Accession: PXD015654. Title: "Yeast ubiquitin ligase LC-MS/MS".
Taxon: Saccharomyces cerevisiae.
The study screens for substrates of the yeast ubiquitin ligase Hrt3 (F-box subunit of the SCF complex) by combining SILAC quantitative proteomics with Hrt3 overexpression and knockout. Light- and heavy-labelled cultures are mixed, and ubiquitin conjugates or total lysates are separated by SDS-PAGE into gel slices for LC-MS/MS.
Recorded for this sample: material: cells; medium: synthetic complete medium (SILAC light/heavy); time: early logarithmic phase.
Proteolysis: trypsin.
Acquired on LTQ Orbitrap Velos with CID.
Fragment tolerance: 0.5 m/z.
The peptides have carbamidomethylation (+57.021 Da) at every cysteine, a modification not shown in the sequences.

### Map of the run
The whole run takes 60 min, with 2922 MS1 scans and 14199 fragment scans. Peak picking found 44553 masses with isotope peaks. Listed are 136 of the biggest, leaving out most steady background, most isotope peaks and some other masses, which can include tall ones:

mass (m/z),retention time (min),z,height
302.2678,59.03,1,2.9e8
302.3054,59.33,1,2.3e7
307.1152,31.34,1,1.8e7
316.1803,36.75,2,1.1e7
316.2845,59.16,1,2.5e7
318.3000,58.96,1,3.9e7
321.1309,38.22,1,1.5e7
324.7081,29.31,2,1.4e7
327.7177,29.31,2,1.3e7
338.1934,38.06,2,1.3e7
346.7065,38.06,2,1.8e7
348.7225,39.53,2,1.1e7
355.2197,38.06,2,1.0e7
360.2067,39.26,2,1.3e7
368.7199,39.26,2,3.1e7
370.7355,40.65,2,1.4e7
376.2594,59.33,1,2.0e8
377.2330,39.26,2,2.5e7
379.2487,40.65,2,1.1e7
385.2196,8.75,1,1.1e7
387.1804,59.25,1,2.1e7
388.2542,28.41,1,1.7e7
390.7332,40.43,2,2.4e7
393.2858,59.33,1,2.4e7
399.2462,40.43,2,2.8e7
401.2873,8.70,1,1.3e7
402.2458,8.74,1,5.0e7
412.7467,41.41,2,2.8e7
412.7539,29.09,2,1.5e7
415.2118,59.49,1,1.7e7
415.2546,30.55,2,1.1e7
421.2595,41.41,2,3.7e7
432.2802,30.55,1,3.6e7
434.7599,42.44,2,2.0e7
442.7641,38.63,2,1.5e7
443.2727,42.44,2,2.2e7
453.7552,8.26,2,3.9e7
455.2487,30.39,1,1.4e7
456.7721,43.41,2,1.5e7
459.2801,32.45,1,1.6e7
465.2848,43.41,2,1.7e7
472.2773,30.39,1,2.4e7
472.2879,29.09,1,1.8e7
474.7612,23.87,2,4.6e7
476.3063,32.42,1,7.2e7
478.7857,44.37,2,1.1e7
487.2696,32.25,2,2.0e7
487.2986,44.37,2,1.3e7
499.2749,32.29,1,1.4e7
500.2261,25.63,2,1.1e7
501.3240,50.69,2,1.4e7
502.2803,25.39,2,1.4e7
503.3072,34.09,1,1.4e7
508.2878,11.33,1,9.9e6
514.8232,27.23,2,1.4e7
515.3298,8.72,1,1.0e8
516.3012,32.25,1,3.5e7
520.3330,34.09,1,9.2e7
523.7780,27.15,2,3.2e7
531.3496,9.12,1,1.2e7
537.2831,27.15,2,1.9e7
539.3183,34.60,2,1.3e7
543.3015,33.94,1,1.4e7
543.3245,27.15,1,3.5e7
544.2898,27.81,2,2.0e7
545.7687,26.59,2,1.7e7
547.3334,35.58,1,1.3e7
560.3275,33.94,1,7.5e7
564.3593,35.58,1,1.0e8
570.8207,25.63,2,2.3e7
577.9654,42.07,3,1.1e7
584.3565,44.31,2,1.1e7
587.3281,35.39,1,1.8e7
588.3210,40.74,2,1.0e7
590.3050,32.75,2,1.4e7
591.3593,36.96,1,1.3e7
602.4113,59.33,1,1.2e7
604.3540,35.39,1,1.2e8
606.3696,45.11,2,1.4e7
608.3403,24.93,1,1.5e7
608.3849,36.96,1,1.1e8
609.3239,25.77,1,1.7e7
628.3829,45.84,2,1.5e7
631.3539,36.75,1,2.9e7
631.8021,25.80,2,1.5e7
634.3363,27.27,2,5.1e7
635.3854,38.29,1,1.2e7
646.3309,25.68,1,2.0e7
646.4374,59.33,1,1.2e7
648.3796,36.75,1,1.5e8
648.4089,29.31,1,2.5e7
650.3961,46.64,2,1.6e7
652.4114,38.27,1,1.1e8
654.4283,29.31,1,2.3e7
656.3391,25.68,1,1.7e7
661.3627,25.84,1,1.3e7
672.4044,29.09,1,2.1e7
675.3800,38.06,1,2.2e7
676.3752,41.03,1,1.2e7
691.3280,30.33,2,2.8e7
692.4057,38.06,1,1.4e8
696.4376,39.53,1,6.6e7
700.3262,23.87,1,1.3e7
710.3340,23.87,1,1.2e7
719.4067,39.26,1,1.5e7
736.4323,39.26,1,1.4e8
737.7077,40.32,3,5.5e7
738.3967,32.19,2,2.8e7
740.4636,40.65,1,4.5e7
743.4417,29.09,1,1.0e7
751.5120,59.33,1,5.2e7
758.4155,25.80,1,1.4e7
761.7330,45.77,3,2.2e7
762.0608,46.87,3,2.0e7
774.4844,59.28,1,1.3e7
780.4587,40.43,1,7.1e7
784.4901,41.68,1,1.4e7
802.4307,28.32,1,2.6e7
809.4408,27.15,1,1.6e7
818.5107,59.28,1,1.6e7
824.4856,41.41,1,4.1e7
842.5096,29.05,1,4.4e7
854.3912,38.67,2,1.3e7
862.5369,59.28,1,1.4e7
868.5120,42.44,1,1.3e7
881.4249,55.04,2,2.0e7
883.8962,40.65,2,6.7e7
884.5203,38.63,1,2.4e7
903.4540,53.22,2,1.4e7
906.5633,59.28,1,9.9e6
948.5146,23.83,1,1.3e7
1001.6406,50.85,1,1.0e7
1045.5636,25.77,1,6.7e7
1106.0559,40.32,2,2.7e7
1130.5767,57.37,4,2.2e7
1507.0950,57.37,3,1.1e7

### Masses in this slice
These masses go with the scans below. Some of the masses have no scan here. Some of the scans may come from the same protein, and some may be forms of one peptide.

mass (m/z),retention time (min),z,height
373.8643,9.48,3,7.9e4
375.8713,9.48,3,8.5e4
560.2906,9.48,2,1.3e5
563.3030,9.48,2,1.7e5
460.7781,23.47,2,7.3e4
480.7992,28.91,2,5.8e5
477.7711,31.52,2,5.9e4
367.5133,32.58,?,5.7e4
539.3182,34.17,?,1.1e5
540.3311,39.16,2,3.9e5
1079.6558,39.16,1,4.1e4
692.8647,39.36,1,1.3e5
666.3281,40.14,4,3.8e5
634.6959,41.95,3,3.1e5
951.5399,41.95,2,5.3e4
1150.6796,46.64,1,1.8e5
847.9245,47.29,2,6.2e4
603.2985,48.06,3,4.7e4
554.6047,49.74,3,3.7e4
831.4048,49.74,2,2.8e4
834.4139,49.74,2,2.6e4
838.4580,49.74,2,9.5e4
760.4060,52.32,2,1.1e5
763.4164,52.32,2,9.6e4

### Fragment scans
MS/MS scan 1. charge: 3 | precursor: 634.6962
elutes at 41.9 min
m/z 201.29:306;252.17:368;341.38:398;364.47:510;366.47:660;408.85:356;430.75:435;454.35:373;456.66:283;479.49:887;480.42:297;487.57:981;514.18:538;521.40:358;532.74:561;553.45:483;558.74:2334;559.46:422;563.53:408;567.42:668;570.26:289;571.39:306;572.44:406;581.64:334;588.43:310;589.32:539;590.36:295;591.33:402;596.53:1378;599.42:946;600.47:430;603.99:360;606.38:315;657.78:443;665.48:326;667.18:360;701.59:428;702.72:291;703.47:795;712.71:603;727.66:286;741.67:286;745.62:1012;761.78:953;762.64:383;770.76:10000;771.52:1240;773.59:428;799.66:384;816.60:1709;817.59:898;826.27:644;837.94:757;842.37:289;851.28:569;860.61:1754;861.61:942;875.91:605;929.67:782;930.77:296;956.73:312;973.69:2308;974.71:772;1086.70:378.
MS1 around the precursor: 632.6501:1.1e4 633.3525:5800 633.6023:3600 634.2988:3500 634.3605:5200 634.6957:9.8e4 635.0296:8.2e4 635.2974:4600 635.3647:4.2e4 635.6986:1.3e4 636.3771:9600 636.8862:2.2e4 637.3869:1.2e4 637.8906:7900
First choice: DLK[+6.0201]PENLLLDEHLNVK[+6.0201] (prob. 0.99)
Peak assignments:
y3	366.47
y4	479.49
y6	745.62
y7	860.61
y8	973.69
y8²⁺	487.57
y9	1086.70
y13²⁺	770.76
y14³⁺	558.74
y15³⁺	596.53
b6	703.47
b7	816.60
b8	929.67
b12²⁺	712.71
b14²⁺	826.27
y5-NH3	599.42
y13-H2O²⁺	761.78
b5-NH3	572.44
a2	201.29
y4 M+1	480.42
b7 M+1	817.59
y7 M+1	861.61
b8 M+1	930.77
y8 M+1	974.71

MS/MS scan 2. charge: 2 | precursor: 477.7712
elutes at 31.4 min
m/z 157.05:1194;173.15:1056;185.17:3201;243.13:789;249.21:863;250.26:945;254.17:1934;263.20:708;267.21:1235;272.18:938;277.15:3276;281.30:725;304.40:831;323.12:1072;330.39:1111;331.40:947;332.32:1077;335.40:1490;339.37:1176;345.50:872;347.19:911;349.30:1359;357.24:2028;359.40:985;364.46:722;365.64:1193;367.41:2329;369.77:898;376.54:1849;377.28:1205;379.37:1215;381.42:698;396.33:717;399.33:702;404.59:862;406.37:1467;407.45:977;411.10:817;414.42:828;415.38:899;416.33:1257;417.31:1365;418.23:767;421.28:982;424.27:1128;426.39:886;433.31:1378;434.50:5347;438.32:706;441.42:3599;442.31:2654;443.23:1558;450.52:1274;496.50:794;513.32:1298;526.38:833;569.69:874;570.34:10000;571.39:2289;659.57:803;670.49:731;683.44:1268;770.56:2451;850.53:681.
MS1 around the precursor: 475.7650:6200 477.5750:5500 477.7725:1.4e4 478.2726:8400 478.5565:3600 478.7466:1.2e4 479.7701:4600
First choice: SPSIGFVNK[+6.0201] (prob. 0.99)
Peak assignments:
y2	267.21
y4	513.32
y5	570.34
y6	683.44
y7	770.56
y8²⁺	434.50
b2	185.17
b3	272.18
y2-H2O	249.21
y8-NH3	850.53
b3-H2O	254.17
b5-H2O	424.27
b7-H2O	670.49
a2	157.05
y5 M+1	571.39

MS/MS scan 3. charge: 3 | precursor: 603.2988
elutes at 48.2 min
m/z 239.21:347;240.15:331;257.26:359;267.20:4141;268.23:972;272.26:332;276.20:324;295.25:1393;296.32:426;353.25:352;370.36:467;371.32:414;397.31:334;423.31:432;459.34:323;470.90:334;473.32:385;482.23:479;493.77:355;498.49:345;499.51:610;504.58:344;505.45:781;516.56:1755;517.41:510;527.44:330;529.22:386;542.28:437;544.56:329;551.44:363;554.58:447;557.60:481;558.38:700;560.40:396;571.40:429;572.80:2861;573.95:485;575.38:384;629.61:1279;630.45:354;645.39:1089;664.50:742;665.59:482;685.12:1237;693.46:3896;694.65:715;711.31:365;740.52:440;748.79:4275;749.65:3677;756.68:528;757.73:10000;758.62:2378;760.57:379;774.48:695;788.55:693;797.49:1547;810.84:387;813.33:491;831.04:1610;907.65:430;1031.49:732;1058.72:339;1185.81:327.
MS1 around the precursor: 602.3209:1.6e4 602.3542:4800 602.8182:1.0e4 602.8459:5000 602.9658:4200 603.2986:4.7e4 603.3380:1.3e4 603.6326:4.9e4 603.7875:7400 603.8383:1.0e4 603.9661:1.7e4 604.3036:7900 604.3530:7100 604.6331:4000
First choice: FFQQIISAVEYCHR[+10.0083] (prob. 0.99)
Peak assignments:
y3	482.23
y4	645.39
y5	774.48
y8	1031.49
y8²⁺	516.56
y9²⁺	572.80
y10²⁺	629.61
y11²⁺	693.46
y12²⁺	757.73
y13²⁺	831.04
b2	295.25
b3	423.31
b4	551.44
b5	664.50
a2	267.20

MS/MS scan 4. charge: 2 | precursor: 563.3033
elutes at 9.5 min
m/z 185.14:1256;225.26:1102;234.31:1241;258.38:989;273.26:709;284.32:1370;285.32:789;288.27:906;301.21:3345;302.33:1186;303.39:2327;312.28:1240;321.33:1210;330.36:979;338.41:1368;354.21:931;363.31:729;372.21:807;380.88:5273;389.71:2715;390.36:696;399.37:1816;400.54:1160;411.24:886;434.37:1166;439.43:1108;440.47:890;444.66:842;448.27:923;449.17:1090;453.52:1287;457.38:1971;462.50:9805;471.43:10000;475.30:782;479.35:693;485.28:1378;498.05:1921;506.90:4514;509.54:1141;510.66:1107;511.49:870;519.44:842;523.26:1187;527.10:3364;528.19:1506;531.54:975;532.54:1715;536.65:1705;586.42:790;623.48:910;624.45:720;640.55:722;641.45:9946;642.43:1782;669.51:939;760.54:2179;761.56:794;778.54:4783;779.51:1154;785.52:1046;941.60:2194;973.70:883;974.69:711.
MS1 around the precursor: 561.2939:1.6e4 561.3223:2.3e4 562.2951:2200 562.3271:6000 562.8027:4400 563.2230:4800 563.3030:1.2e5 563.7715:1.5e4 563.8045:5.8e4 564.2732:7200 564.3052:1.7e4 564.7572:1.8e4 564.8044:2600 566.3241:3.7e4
First choice: LAYHTTTGQK[+6.0201] (prob. 0.99)
Peak assignments:
y3	338.41
y4	439.43
y6	641.45
y7	778.54
y8	941.60
y8²⁺	471.43
y9²⁺	506.90
b2	185.14
b4	485.28
b5	586.42
b9	973.70
y6-H2O	623.48
y8-H2O²⁺	462.50
b3-H2O	330.36
b6-H2O	669.51
a4	457.38
y6²⁺ or y3-NH3	321.33
y7-H2O or a7	760.54
y6 M+1	642.43
y7 M+1	779.51

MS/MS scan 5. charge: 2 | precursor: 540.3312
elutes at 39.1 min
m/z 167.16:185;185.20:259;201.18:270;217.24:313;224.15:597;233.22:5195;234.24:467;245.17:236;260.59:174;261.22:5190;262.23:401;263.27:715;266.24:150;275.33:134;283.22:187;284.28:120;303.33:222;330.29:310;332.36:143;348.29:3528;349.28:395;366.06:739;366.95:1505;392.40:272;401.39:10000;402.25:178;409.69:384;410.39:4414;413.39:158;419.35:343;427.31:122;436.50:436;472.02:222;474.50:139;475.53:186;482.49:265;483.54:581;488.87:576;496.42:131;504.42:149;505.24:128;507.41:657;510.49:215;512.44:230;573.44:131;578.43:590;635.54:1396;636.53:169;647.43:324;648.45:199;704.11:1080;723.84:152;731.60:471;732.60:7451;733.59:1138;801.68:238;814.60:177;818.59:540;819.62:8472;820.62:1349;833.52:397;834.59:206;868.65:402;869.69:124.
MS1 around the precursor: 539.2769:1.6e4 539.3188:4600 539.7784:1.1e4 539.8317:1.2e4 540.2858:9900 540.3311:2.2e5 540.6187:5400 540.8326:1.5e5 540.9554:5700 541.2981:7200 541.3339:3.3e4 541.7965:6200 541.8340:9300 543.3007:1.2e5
First choice: FLSPGAAGLIK[+6.0201] (prob. 0.99)
Peak assignments:
y4	436.50
y5	507.41
y6	578.43
y7	635.54
y8	732.60
y8²⁺	366.95
y9	819.62
y9²⁺	410.39
b2	261.22
b3	348.29
b6	573.44
y4-NH3	419.35
y9-H2O	801.68
y9-H2O²⁺	401.39
b3-H2O	330.29
a2	233.22
y7 M+1	636.53
y8 M+1	733.59
y9 M+1	820.62

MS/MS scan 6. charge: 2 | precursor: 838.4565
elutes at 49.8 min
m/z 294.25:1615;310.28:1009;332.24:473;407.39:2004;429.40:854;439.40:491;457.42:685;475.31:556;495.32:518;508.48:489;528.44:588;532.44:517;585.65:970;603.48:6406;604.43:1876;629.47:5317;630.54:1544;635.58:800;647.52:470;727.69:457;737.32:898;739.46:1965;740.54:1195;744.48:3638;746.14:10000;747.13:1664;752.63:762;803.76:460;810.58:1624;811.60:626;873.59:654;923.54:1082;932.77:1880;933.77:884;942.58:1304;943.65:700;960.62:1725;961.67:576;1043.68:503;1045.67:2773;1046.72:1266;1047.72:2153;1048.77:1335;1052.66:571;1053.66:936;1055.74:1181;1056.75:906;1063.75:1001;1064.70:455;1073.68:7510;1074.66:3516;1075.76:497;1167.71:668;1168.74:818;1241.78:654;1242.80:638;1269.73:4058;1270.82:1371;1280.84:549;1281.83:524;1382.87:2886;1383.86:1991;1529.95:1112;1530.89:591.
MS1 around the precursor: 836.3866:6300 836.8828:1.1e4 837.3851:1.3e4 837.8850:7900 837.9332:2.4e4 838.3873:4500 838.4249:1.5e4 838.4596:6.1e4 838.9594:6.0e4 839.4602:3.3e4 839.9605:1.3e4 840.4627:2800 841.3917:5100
First choice: RLPFDDESIPVLFK (prob. 0.99)
Peak assignments:
y2	294.25
y3	407.39
y5	603.48
y7	803.76
y8	932.77
y9	1047.72
b5	629.47
b6	744.48
b7	873.59
b8	960.62
b9	1073.68
b11	1269.73
b11²⁺	635.58
b12	1382.87
b13	1529.95
b8-H2O	942.58
a9	1045.67
a11	1241.78
y5 M+1	604.43
b5 M+1	630.54
y8 M+1	933.77
b8 M+1	961.67
y9 M+1	1048.77
b9 M+1	1074.66
b11 M+1	1270.82
b12 M+1	1383.86
b13 M+1	1530.89

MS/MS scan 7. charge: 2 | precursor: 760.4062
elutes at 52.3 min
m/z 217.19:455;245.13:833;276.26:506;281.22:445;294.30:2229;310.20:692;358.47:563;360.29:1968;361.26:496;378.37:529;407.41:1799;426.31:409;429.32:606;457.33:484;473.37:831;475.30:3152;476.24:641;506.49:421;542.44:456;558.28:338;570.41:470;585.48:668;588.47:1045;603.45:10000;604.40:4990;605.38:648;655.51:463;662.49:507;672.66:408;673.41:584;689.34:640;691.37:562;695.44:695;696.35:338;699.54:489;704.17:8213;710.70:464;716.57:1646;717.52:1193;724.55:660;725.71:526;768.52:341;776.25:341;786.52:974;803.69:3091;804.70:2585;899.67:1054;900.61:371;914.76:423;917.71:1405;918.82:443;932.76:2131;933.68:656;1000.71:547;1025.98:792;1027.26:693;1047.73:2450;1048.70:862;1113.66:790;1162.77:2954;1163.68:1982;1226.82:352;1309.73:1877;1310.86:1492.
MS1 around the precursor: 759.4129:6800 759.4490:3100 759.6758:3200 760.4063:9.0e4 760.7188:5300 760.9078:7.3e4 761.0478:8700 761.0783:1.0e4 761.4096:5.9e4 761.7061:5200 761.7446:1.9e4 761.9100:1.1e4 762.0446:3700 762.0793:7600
Against scan 6, this peptide measures about 156.10 Da lighter. Shared peaks include that scan's y2, y3, y5, y7, y8 and y9. Shifted by that mass: that scan's b5 to 473.37 (b4 here), b6 to 588.47 (b5 here), b9 to 917.71 (b8 here), b11 to 1113.66 (b10 here), b12 to 1226.82 (b11 here).
First choice: LPFDDESIPVLFK (prob. 0.99)
Peak assignments:
y2	294.30
y3	407.41
y4	506.49
y5	603.45
y6	716.57
y7	803.69
y8	932.76
y9	1047.73
y10	1162.77
y11	1309.73
y11²⁺	655.51
y12²⁺	704.17
b3	358.47
b4	473.37
b5	588.47
b8	917.71
b10	1113.66
b11	1226.82
y2-H2O	276.26
y5-H2O	585.48
y8-H2O	914.76
b5-H2O	570.41
b7-H2O	786.52
b8-H2O	899.67
y5 M+1	604.40
b8-H2O M+1	900.61
b8 M+1	918.82
y8 M+1	933.68
y9 M+1	1048.70
y10 M+1	1163.68
y11 M+1	1310.86

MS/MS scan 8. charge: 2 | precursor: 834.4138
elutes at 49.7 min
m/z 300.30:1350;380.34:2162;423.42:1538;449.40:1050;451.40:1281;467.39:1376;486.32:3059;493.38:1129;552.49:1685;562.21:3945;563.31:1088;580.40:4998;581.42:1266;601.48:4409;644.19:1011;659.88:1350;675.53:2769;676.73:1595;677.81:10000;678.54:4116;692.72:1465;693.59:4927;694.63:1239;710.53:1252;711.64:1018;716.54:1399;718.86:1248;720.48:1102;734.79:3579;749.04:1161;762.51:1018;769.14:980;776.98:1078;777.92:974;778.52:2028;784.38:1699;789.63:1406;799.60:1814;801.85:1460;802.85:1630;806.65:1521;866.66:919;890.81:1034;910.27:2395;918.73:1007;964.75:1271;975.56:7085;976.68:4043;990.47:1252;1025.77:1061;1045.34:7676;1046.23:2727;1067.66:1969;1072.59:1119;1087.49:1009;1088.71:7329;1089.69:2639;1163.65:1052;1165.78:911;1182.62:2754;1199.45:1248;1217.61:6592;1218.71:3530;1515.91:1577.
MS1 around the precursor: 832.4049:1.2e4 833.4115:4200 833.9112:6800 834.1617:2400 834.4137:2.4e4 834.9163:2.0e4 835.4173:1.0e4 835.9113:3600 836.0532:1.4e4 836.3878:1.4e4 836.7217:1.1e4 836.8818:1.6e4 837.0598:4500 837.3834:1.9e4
First choice: ISIHEIMQDDWFK[+6.0201] (prob. 0.99)
Peak assignments:
y2	300.30
y3	486.32
y4	601.48
y5	716.54
y7	975.56
y8	1088.71
y9	1217.61
y10²⁺	677.81
y11²⁺	734.79
b4	451.40
b5	580.40
b6	693.59
b9	1067.66
b10	1182.62
b12	1515.91
b6-H2O	675.53
b7-H2O	806.65
b10-NH3	1165.78
a4	423.42
a5	552.49
b5 M+1	581.42
b6-H2O M+1	676.73
b6 M+1	694.63
y7 M+1	976.68
y8 M+1	1089.69
y9 M+1	1218.71

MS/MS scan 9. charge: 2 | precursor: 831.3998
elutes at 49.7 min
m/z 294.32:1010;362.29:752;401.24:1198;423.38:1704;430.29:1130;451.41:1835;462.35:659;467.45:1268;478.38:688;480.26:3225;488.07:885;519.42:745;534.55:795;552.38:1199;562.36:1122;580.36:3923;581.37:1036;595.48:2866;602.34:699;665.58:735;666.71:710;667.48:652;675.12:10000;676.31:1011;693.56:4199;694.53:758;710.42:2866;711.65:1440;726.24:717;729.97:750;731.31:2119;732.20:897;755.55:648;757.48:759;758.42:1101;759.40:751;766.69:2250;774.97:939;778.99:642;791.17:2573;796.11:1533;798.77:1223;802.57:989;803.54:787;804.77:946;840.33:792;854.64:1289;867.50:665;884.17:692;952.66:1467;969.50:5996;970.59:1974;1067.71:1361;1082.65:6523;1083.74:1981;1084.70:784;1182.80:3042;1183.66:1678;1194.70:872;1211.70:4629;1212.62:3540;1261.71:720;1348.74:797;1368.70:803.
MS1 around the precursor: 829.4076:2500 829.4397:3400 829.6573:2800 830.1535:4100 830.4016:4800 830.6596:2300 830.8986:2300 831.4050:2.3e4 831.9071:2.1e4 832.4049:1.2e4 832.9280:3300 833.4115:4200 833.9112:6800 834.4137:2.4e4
Against scan 8, the neutral mass is about 6.03 Da lighter. Shared peaks include that scan's b4, b5, b6, b9 and b10. Shifted by that mass: scan 8's y2 to 294.32, y3 to 480.26, y4 to 595.48, y5 to 710.42, y7 to 969.50.
First choice: ISIHEIMQDDWFK (prob. 0.99)
Peak assignments:
y2	294.32
y3	480.26
y4	595.48
y5	710.42
y7	969.50
y8	1082.65
y9	1211.70
y10	1348.74
y10²⁺	675.12
y12²⁺	774.97
b4	451.41
b5	580.36
b6	693.56
b8	952.66
b9	1067.71
b9²⁺	534.55
b10	1182.80
b11	1368.70
y3-H2O	462.35
y9-NH3	1194.70
b5-H2O	562.36
a4	423.38
a5	552.38
a6	665.58
b5 M+1	581.37
b6 M+1	694.53
y7 M+1	970.59
y8 M+1	1083.74
b10 M+1	1183.66
y9 M+1	1212.62

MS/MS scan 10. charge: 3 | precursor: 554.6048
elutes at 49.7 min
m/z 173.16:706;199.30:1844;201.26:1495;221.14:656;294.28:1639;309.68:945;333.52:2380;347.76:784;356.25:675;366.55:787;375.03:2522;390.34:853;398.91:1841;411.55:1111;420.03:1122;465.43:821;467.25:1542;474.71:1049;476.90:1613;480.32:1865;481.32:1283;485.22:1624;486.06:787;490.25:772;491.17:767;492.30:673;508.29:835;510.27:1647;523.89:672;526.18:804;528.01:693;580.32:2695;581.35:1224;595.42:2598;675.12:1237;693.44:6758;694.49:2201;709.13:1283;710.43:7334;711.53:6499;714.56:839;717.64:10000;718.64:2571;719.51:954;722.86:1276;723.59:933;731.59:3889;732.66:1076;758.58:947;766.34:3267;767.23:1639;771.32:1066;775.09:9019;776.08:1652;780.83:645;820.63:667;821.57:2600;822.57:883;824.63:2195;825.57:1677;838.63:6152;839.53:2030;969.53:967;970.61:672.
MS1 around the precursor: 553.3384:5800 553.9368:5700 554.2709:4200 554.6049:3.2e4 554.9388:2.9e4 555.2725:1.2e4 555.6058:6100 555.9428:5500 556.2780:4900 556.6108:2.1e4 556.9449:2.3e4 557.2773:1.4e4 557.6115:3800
Same neutral mass as scan 9, at another charge and at about the same time. Recurring here: that scan's b6, y2, y3, y4, y5, y7, y10²⁺ and y12²⁺.
First choice: ISIHEIMQDDWFK (prob. 0.99)
Peak assignments:
y2	294.28
y3	480.32
y4	595.42
y5	710.43
y6	838.63
y6²⁺	420.03
y7	969.53
y7²⁺	485.22
y10²⁺	675.12
y11²⁺	731.59
y12²⁺	775.09
b2	201.26
b5	580.32
b6	693.44
b7	824.63
b12²⁺	758.58
a2	173.16
b5 M+1	581.35
b6 M+1	694.49
y6 M+1	839.53
y7 M+1	970.61

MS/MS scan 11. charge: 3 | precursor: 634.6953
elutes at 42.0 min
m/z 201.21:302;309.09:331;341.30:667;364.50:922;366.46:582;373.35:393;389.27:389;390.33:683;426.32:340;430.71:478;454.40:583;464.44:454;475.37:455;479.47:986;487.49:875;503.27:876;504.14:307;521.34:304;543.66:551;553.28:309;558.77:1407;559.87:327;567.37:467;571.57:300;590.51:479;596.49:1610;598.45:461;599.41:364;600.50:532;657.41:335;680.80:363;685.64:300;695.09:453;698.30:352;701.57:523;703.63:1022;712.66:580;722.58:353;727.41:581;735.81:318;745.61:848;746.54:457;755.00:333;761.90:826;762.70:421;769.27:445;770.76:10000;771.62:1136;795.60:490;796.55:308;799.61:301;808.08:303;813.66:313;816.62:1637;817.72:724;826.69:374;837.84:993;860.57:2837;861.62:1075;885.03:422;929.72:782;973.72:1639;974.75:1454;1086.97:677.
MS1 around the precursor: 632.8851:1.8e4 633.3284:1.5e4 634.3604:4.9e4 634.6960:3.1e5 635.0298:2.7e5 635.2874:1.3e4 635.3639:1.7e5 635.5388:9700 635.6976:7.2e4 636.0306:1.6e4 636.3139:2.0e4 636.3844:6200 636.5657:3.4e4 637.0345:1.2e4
The same precursor as scan 1 and at about the same time. The peaks in common include that scan's y4, y6, y7, y8, y8²⁺, y13²⁺, y14³⁺ and y15³⁺.
First choice: DLK[+6.0201]PENLLLDEHLNVK[+6.0201] (prob. 0.99)
Peak assignments:
y3	366.46
y4	479.47
y6	745.61
y6²⁺	373.35
y7	860.57
y8	973.72
y8²⁺	487.49
y10²⁺	600.50
y13²⁺	770.76
y14²⁺	837.84
y14³⁺	558.77
y15³⁺	596.49
b7	816.62
b8	929.72
b12²⁺	712.66
b13²⁺	769.27
b7-NH3	799.61
a2	201.21
b6 or b12-H2O²⁺	703.63
y6 M+1	746.54
b7 M+1	817.72
y7 M+1	861.62

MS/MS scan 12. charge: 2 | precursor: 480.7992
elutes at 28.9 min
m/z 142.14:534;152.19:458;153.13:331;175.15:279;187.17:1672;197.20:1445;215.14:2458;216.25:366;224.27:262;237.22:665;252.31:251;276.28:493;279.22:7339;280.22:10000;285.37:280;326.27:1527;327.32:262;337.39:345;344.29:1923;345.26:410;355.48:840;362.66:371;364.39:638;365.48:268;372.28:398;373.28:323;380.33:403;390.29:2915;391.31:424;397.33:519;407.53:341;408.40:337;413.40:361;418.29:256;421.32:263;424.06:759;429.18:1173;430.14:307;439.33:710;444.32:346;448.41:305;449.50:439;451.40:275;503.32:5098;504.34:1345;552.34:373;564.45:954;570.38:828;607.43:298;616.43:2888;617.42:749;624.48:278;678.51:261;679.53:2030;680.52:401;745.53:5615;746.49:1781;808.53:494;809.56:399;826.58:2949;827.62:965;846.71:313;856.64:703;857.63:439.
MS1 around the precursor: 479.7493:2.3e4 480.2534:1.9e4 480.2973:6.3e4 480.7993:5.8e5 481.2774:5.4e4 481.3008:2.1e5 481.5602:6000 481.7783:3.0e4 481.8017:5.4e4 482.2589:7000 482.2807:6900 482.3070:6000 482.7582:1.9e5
First choice: K[+6.0201]FDVQLAK[+6.0201] (prob. 0.70)
Peak assignments:
y2	224.27
y3	337.39
y5	564.45
y6	679.53
y7	826.58
b3	397.33
b5	624.48
y4-NH3	448.41
b3-NH3	380.33
b5-NH3	607.43
y6 M+1	680.52
y7 M+1	827.62

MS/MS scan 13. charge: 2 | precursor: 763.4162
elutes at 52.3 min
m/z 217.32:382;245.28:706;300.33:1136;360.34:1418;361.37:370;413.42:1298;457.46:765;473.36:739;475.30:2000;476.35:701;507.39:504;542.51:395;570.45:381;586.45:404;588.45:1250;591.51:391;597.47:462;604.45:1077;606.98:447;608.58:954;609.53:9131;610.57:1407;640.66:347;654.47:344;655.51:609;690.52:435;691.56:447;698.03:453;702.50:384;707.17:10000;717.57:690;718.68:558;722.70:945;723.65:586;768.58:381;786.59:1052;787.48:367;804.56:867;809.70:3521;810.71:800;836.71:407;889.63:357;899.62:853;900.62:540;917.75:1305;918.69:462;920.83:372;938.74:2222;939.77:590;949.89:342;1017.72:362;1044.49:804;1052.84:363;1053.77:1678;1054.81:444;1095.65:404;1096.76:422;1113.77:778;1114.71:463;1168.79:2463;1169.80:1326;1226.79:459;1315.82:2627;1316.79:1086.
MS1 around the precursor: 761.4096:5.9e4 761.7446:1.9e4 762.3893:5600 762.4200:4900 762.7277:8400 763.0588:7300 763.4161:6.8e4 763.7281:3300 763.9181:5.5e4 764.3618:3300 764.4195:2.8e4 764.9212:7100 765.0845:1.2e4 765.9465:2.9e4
Relative to scan 7, this peptide measures about 6.02 Da heavier. Shared peaks include scan 7's b4, b5, b8, b10 and b11. Shifted by that mass: scan 7's y2 to 300.33, y3 to 413.42, y5 to 609.53, y6 to 722.70, y7 to 809.70.
First choice: LPFDDESIPVLFK[+6.0201] (prob. 0.99)
Peak assignments:
y2	300.33
y3	413.42
y5	609.53
y6	722.70
y7	809.70
y8	938.74
y9	1053.77
y10	1168.79
y11	1315.82
y12²⁺	707.17
b4	473.36
b5	588.45
b6	717.57
b7	804.56
b8	917.75
b10	1113.77
b11	1226.79
y5-H2O	591.51
y8-H2O	920.83
b5-H2O	570.45
b7-H2O	786.59
b8-H2O	899.62
b10-H2O	1095.65
a8	889.63
y5 M+1	610.57
y7 M+1	810.71
b8-H2O M+1	900.62
b8 M+1	918.69
y8 M+1	939.77
y9 M+1	1054.81
b10 M+1	1114.71
y10 M+1	1169.80
y11 M+1	1316.79

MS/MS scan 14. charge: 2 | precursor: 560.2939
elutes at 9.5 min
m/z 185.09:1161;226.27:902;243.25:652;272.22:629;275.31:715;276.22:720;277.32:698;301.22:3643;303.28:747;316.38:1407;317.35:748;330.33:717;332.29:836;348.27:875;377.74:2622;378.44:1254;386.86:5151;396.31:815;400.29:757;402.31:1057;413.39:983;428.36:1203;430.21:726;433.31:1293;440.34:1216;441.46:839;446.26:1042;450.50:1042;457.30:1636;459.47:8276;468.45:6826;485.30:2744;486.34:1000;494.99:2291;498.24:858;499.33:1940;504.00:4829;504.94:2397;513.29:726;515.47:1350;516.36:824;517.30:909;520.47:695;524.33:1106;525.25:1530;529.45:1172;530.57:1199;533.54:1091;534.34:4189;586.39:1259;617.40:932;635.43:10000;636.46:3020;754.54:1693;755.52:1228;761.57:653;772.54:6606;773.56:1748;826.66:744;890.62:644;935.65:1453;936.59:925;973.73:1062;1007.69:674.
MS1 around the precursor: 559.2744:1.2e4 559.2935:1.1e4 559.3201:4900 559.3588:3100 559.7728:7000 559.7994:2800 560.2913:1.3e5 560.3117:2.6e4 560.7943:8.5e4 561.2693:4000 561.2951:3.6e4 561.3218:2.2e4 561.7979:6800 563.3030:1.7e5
Relative to scan 4, this peptide measures about 6.02 Da lighter. The peaks in common include that scan's b2, b4 and b5. Moved by the same mass: scan 4's y3 to 332.29, y4 to 433.31, y6 to 635.43, y7 to 772.54, y8 to 935.65.
First choice: LAYHTTTGQK (prob. 0.99)
Peak assignments:
y2	275.31
y3	332.29
y4	433.31
y5	534.34
y6	635.43
y7	772.54
y7²⁺	386.86
y8	935.65
y8²⁺	468.45
y9²⁺	504.00
b2	185.09
b3	348.27
b4	485.30
b5	586.39
y5-NH3	517.30
y6-H2O	617.40
y8-H2O²⁺	459.47
b3-H2O	330.33
a4	457.30
b4 M+1	486.34
y6 M+1	636.46
y7 M+1	773.56
y8 M+1	936.59

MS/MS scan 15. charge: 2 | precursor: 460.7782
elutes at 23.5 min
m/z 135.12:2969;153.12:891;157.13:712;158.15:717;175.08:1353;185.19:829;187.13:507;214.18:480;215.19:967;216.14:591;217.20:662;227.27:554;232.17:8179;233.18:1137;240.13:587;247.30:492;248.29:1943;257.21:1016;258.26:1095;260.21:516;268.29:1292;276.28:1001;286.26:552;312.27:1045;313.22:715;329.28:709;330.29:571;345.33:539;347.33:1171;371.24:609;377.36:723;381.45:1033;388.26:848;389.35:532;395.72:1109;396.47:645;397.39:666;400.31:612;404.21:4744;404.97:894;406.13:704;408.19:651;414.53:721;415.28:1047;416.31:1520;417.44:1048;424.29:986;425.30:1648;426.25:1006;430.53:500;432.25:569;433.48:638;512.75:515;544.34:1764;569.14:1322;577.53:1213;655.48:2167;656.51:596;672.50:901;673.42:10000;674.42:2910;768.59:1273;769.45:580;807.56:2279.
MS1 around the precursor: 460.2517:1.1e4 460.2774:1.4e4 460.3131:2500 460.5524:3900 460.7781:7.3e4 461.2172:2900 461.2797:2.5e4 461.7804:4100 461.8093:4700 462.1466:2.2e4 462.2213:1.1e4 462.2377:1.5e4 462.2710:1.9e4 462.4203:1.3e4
First choice: IK[+6.0201]EYIDK[+6.0201] (prob. 0.95)
Peak assignments:
y1	153.12
y2	268.29
y3	381.45
y4	544.34
y5	673.42
y6	807.56
y6²⁺	404.21
b2	248.29
b3	377.36
b6	768.59
y1-H2O	135.12
y5 M+1	674.42
b6 M+1	769.45

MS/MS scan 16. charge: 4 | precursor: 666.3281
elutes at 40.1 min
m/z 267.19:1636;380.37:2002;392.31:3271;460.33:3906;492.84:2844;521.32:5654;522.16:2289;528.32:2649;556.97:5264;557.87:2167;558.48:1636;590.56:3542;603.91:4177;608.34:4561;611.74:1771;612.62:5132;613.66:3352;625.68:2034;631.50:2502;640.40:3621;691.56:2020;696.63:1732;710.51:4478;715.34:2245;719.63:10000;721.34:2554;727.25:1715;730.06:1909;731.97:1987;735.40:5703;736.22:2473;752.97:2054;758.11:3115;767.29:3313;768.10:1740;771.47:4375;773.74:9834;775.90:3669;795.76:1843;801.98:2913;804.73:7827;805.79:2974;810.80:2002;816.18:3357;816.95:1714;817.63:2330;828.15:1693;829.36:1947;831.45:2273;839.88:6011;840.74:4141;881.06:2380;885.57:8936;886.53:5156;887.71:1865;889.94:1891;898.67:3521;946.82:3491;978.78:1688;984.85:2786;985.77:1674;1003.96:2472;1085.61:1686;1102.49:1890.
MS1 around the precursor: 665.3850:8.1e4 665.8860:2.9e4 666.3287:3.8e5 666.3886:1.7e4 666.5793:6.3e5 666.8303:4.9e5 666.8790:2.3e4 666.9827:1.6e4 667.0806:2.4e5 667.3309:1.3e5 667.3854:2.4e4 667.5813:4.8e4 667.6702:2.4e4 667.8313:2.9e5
First choice: TDKDGRPVYFEELGAVNLHEMNK (prob. 0.99)
Peak assignments:
y3	392.31
y4	521.32
y6	771.47
y7	885.57
y8²⁺	492.84
y9²⁺	528.32
y10²⁺	556.97
y14²⁺	816.18
y19²⁺	1102.49
y19³⁺	735.40
y20³⁺	773.74
b4	460.33
b10²⁺	590.56
b12²⁺	719.63
b13²⁺	775.90
b14²⁺	804.73
b20³⁺	758.11
b15²⁺ or b22³⁺	839.88
b17²⁺ or y16²⁺	946.82
y4 M+1	522.16
y7 M+1	886.53

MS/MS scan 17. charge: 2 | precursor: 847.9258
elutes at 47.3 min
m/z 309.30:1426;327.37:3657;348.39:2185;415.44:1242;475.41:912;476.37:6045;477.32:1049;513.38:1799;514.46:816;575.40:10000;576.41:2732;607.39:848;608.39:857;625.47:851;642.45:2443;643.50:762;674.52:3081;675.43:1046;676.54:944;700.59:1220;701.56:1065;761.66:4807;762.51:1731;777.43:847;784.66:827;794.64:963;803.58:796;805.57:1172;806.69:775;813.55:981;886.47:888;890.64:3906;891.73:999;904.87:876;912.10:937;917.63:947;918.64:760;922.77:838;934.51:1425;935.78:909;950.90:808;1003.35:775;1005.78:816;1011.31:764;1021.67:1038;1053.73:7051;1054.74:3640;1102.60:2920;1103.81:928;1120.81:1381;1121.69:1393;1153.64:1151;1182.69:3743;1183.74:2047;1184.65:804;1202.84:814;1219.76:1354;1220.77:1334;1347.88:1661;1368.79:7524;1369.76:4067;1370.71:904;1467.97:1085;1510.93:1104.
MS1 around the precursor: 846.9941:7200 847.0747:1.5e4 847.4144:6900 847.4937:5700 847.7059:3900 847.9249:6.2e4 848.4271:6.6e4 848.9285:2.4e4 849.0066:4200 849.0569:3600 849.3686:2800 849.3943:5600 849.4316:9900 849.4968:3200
First choice: NLVWEYESVVQYR[+10.0083] (prob. 0.99)
Peak assignments:
y2	348.39
y3	476.37
y4	575.40
y5	674.52
y6	761.66
y7	890.64
y8	1053.73
y9	1182.69
y10	1368.79
y11	1467.97
b3	327.37
b4	513.38
b5	642.45
b6	805.57
b7	934.51
b8	1021.67
b9	1120.81
b10	1219.76
b11	1347.88
b12	1510.93
b3-H2O	309.30
b5-NH3	625.47
b7-NH3	917.63
b9-H2O	1102.60
y3 M+1	477.32
b4 M+1	514.46
y4 M+1	576.41
b5 M+1	643.50
y5 M+1	675.43
y6 M+1	762.51
b6 M+1	806.69
y7 M+1	891.73
y8 M+1	1054.74
y9 M+1	1183.74
y10 M+1	1369.76

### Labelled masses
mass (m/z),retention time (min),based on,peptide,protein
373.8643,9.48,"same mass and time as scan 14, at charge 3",LAYHTTTGQK,SNF1
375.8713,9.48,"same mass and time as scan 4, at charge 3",LAYHTTTGQK[+6.0201],SNF1
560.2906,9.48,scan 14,LAYHTTTGQK,SNF1
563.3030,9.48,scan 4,LAYHTTTGQK[+6.0201],SNF1
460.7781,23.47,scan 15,IK[+6.0201]EYIDK[+6.0201],UBC8 (or a close relative)
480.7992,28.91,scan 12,K[+6.0201]FDVQLAK[+6.0201] (uncertain),"SEC14, if the peptide is right"
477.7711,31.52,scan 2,SPSIGFVNK[+6.0201],UBC8
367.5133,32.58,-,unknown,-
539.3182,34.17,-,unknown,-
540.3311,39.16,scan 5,FLSPGAAGLIK[+6.0201],SNF1
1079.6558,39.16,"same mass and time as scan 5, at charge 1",FLSPGAAGLIK[+6.0201],SNF1
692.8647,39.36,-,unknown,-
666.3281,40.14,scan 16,TDKDGRPVYFEELGAVNLHEMNK,SEC14
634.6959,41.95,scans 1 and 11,DLK[+6.0201]PENLLLDEHLNVK[+6.0201],SNF1
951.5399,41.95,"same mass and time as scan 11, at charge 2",DLK[+6.0201]PENLLLDEHLNVK[+6.0201],SNF1
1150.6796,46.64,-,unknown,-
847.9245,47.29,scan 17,NLVWEYESVVQYR[+10.0083],SEC14
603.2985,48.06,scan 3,FFQQIISAVEYCHR[+10.0083],SNF1
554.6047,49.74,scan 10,ISIHEIMQDDWFK,SNF1
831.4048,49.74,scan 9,ISIHEIMQDDWFK,SNF1
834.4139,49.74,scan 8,ISIHEIMQDDWFK[+6.0201],SNF1
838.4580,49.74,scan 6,RLPFDDESIPVLFK,SNF1
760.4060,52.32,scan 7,LPFDDESIPVLFK,SNF1
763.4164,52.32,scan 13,LPFDDESIPVLFK[+6.0201],SNF1

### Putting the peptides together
- Scans 1, 3, 4, 5, 6, 7, 8, 9, 10, 11, 13 and 14: 7 peptides of Carbon catabolite-derepressing protein kinase (SNF1, P06782). These scans cover residues 71-80, 157-170, 177-192, 249-262, 274-284 and 295-307 of its 633 residues.
- Scans 2 and 15: 2 peptides of Ubiquitin-conjugating enzyme E2-24 kDa (UBC8, P28263). These scans cover residues 63-71 and 139-145 of its 218 residues. 1 of the peptides could also come from a close relative.
- Scans 16 and 17: 2 peptides of SEC14 cytosolic factor (SEC14, P24280). These scans cover residues 114-136 and 146-158 of its 304 residues. Scan 12 may belong here too.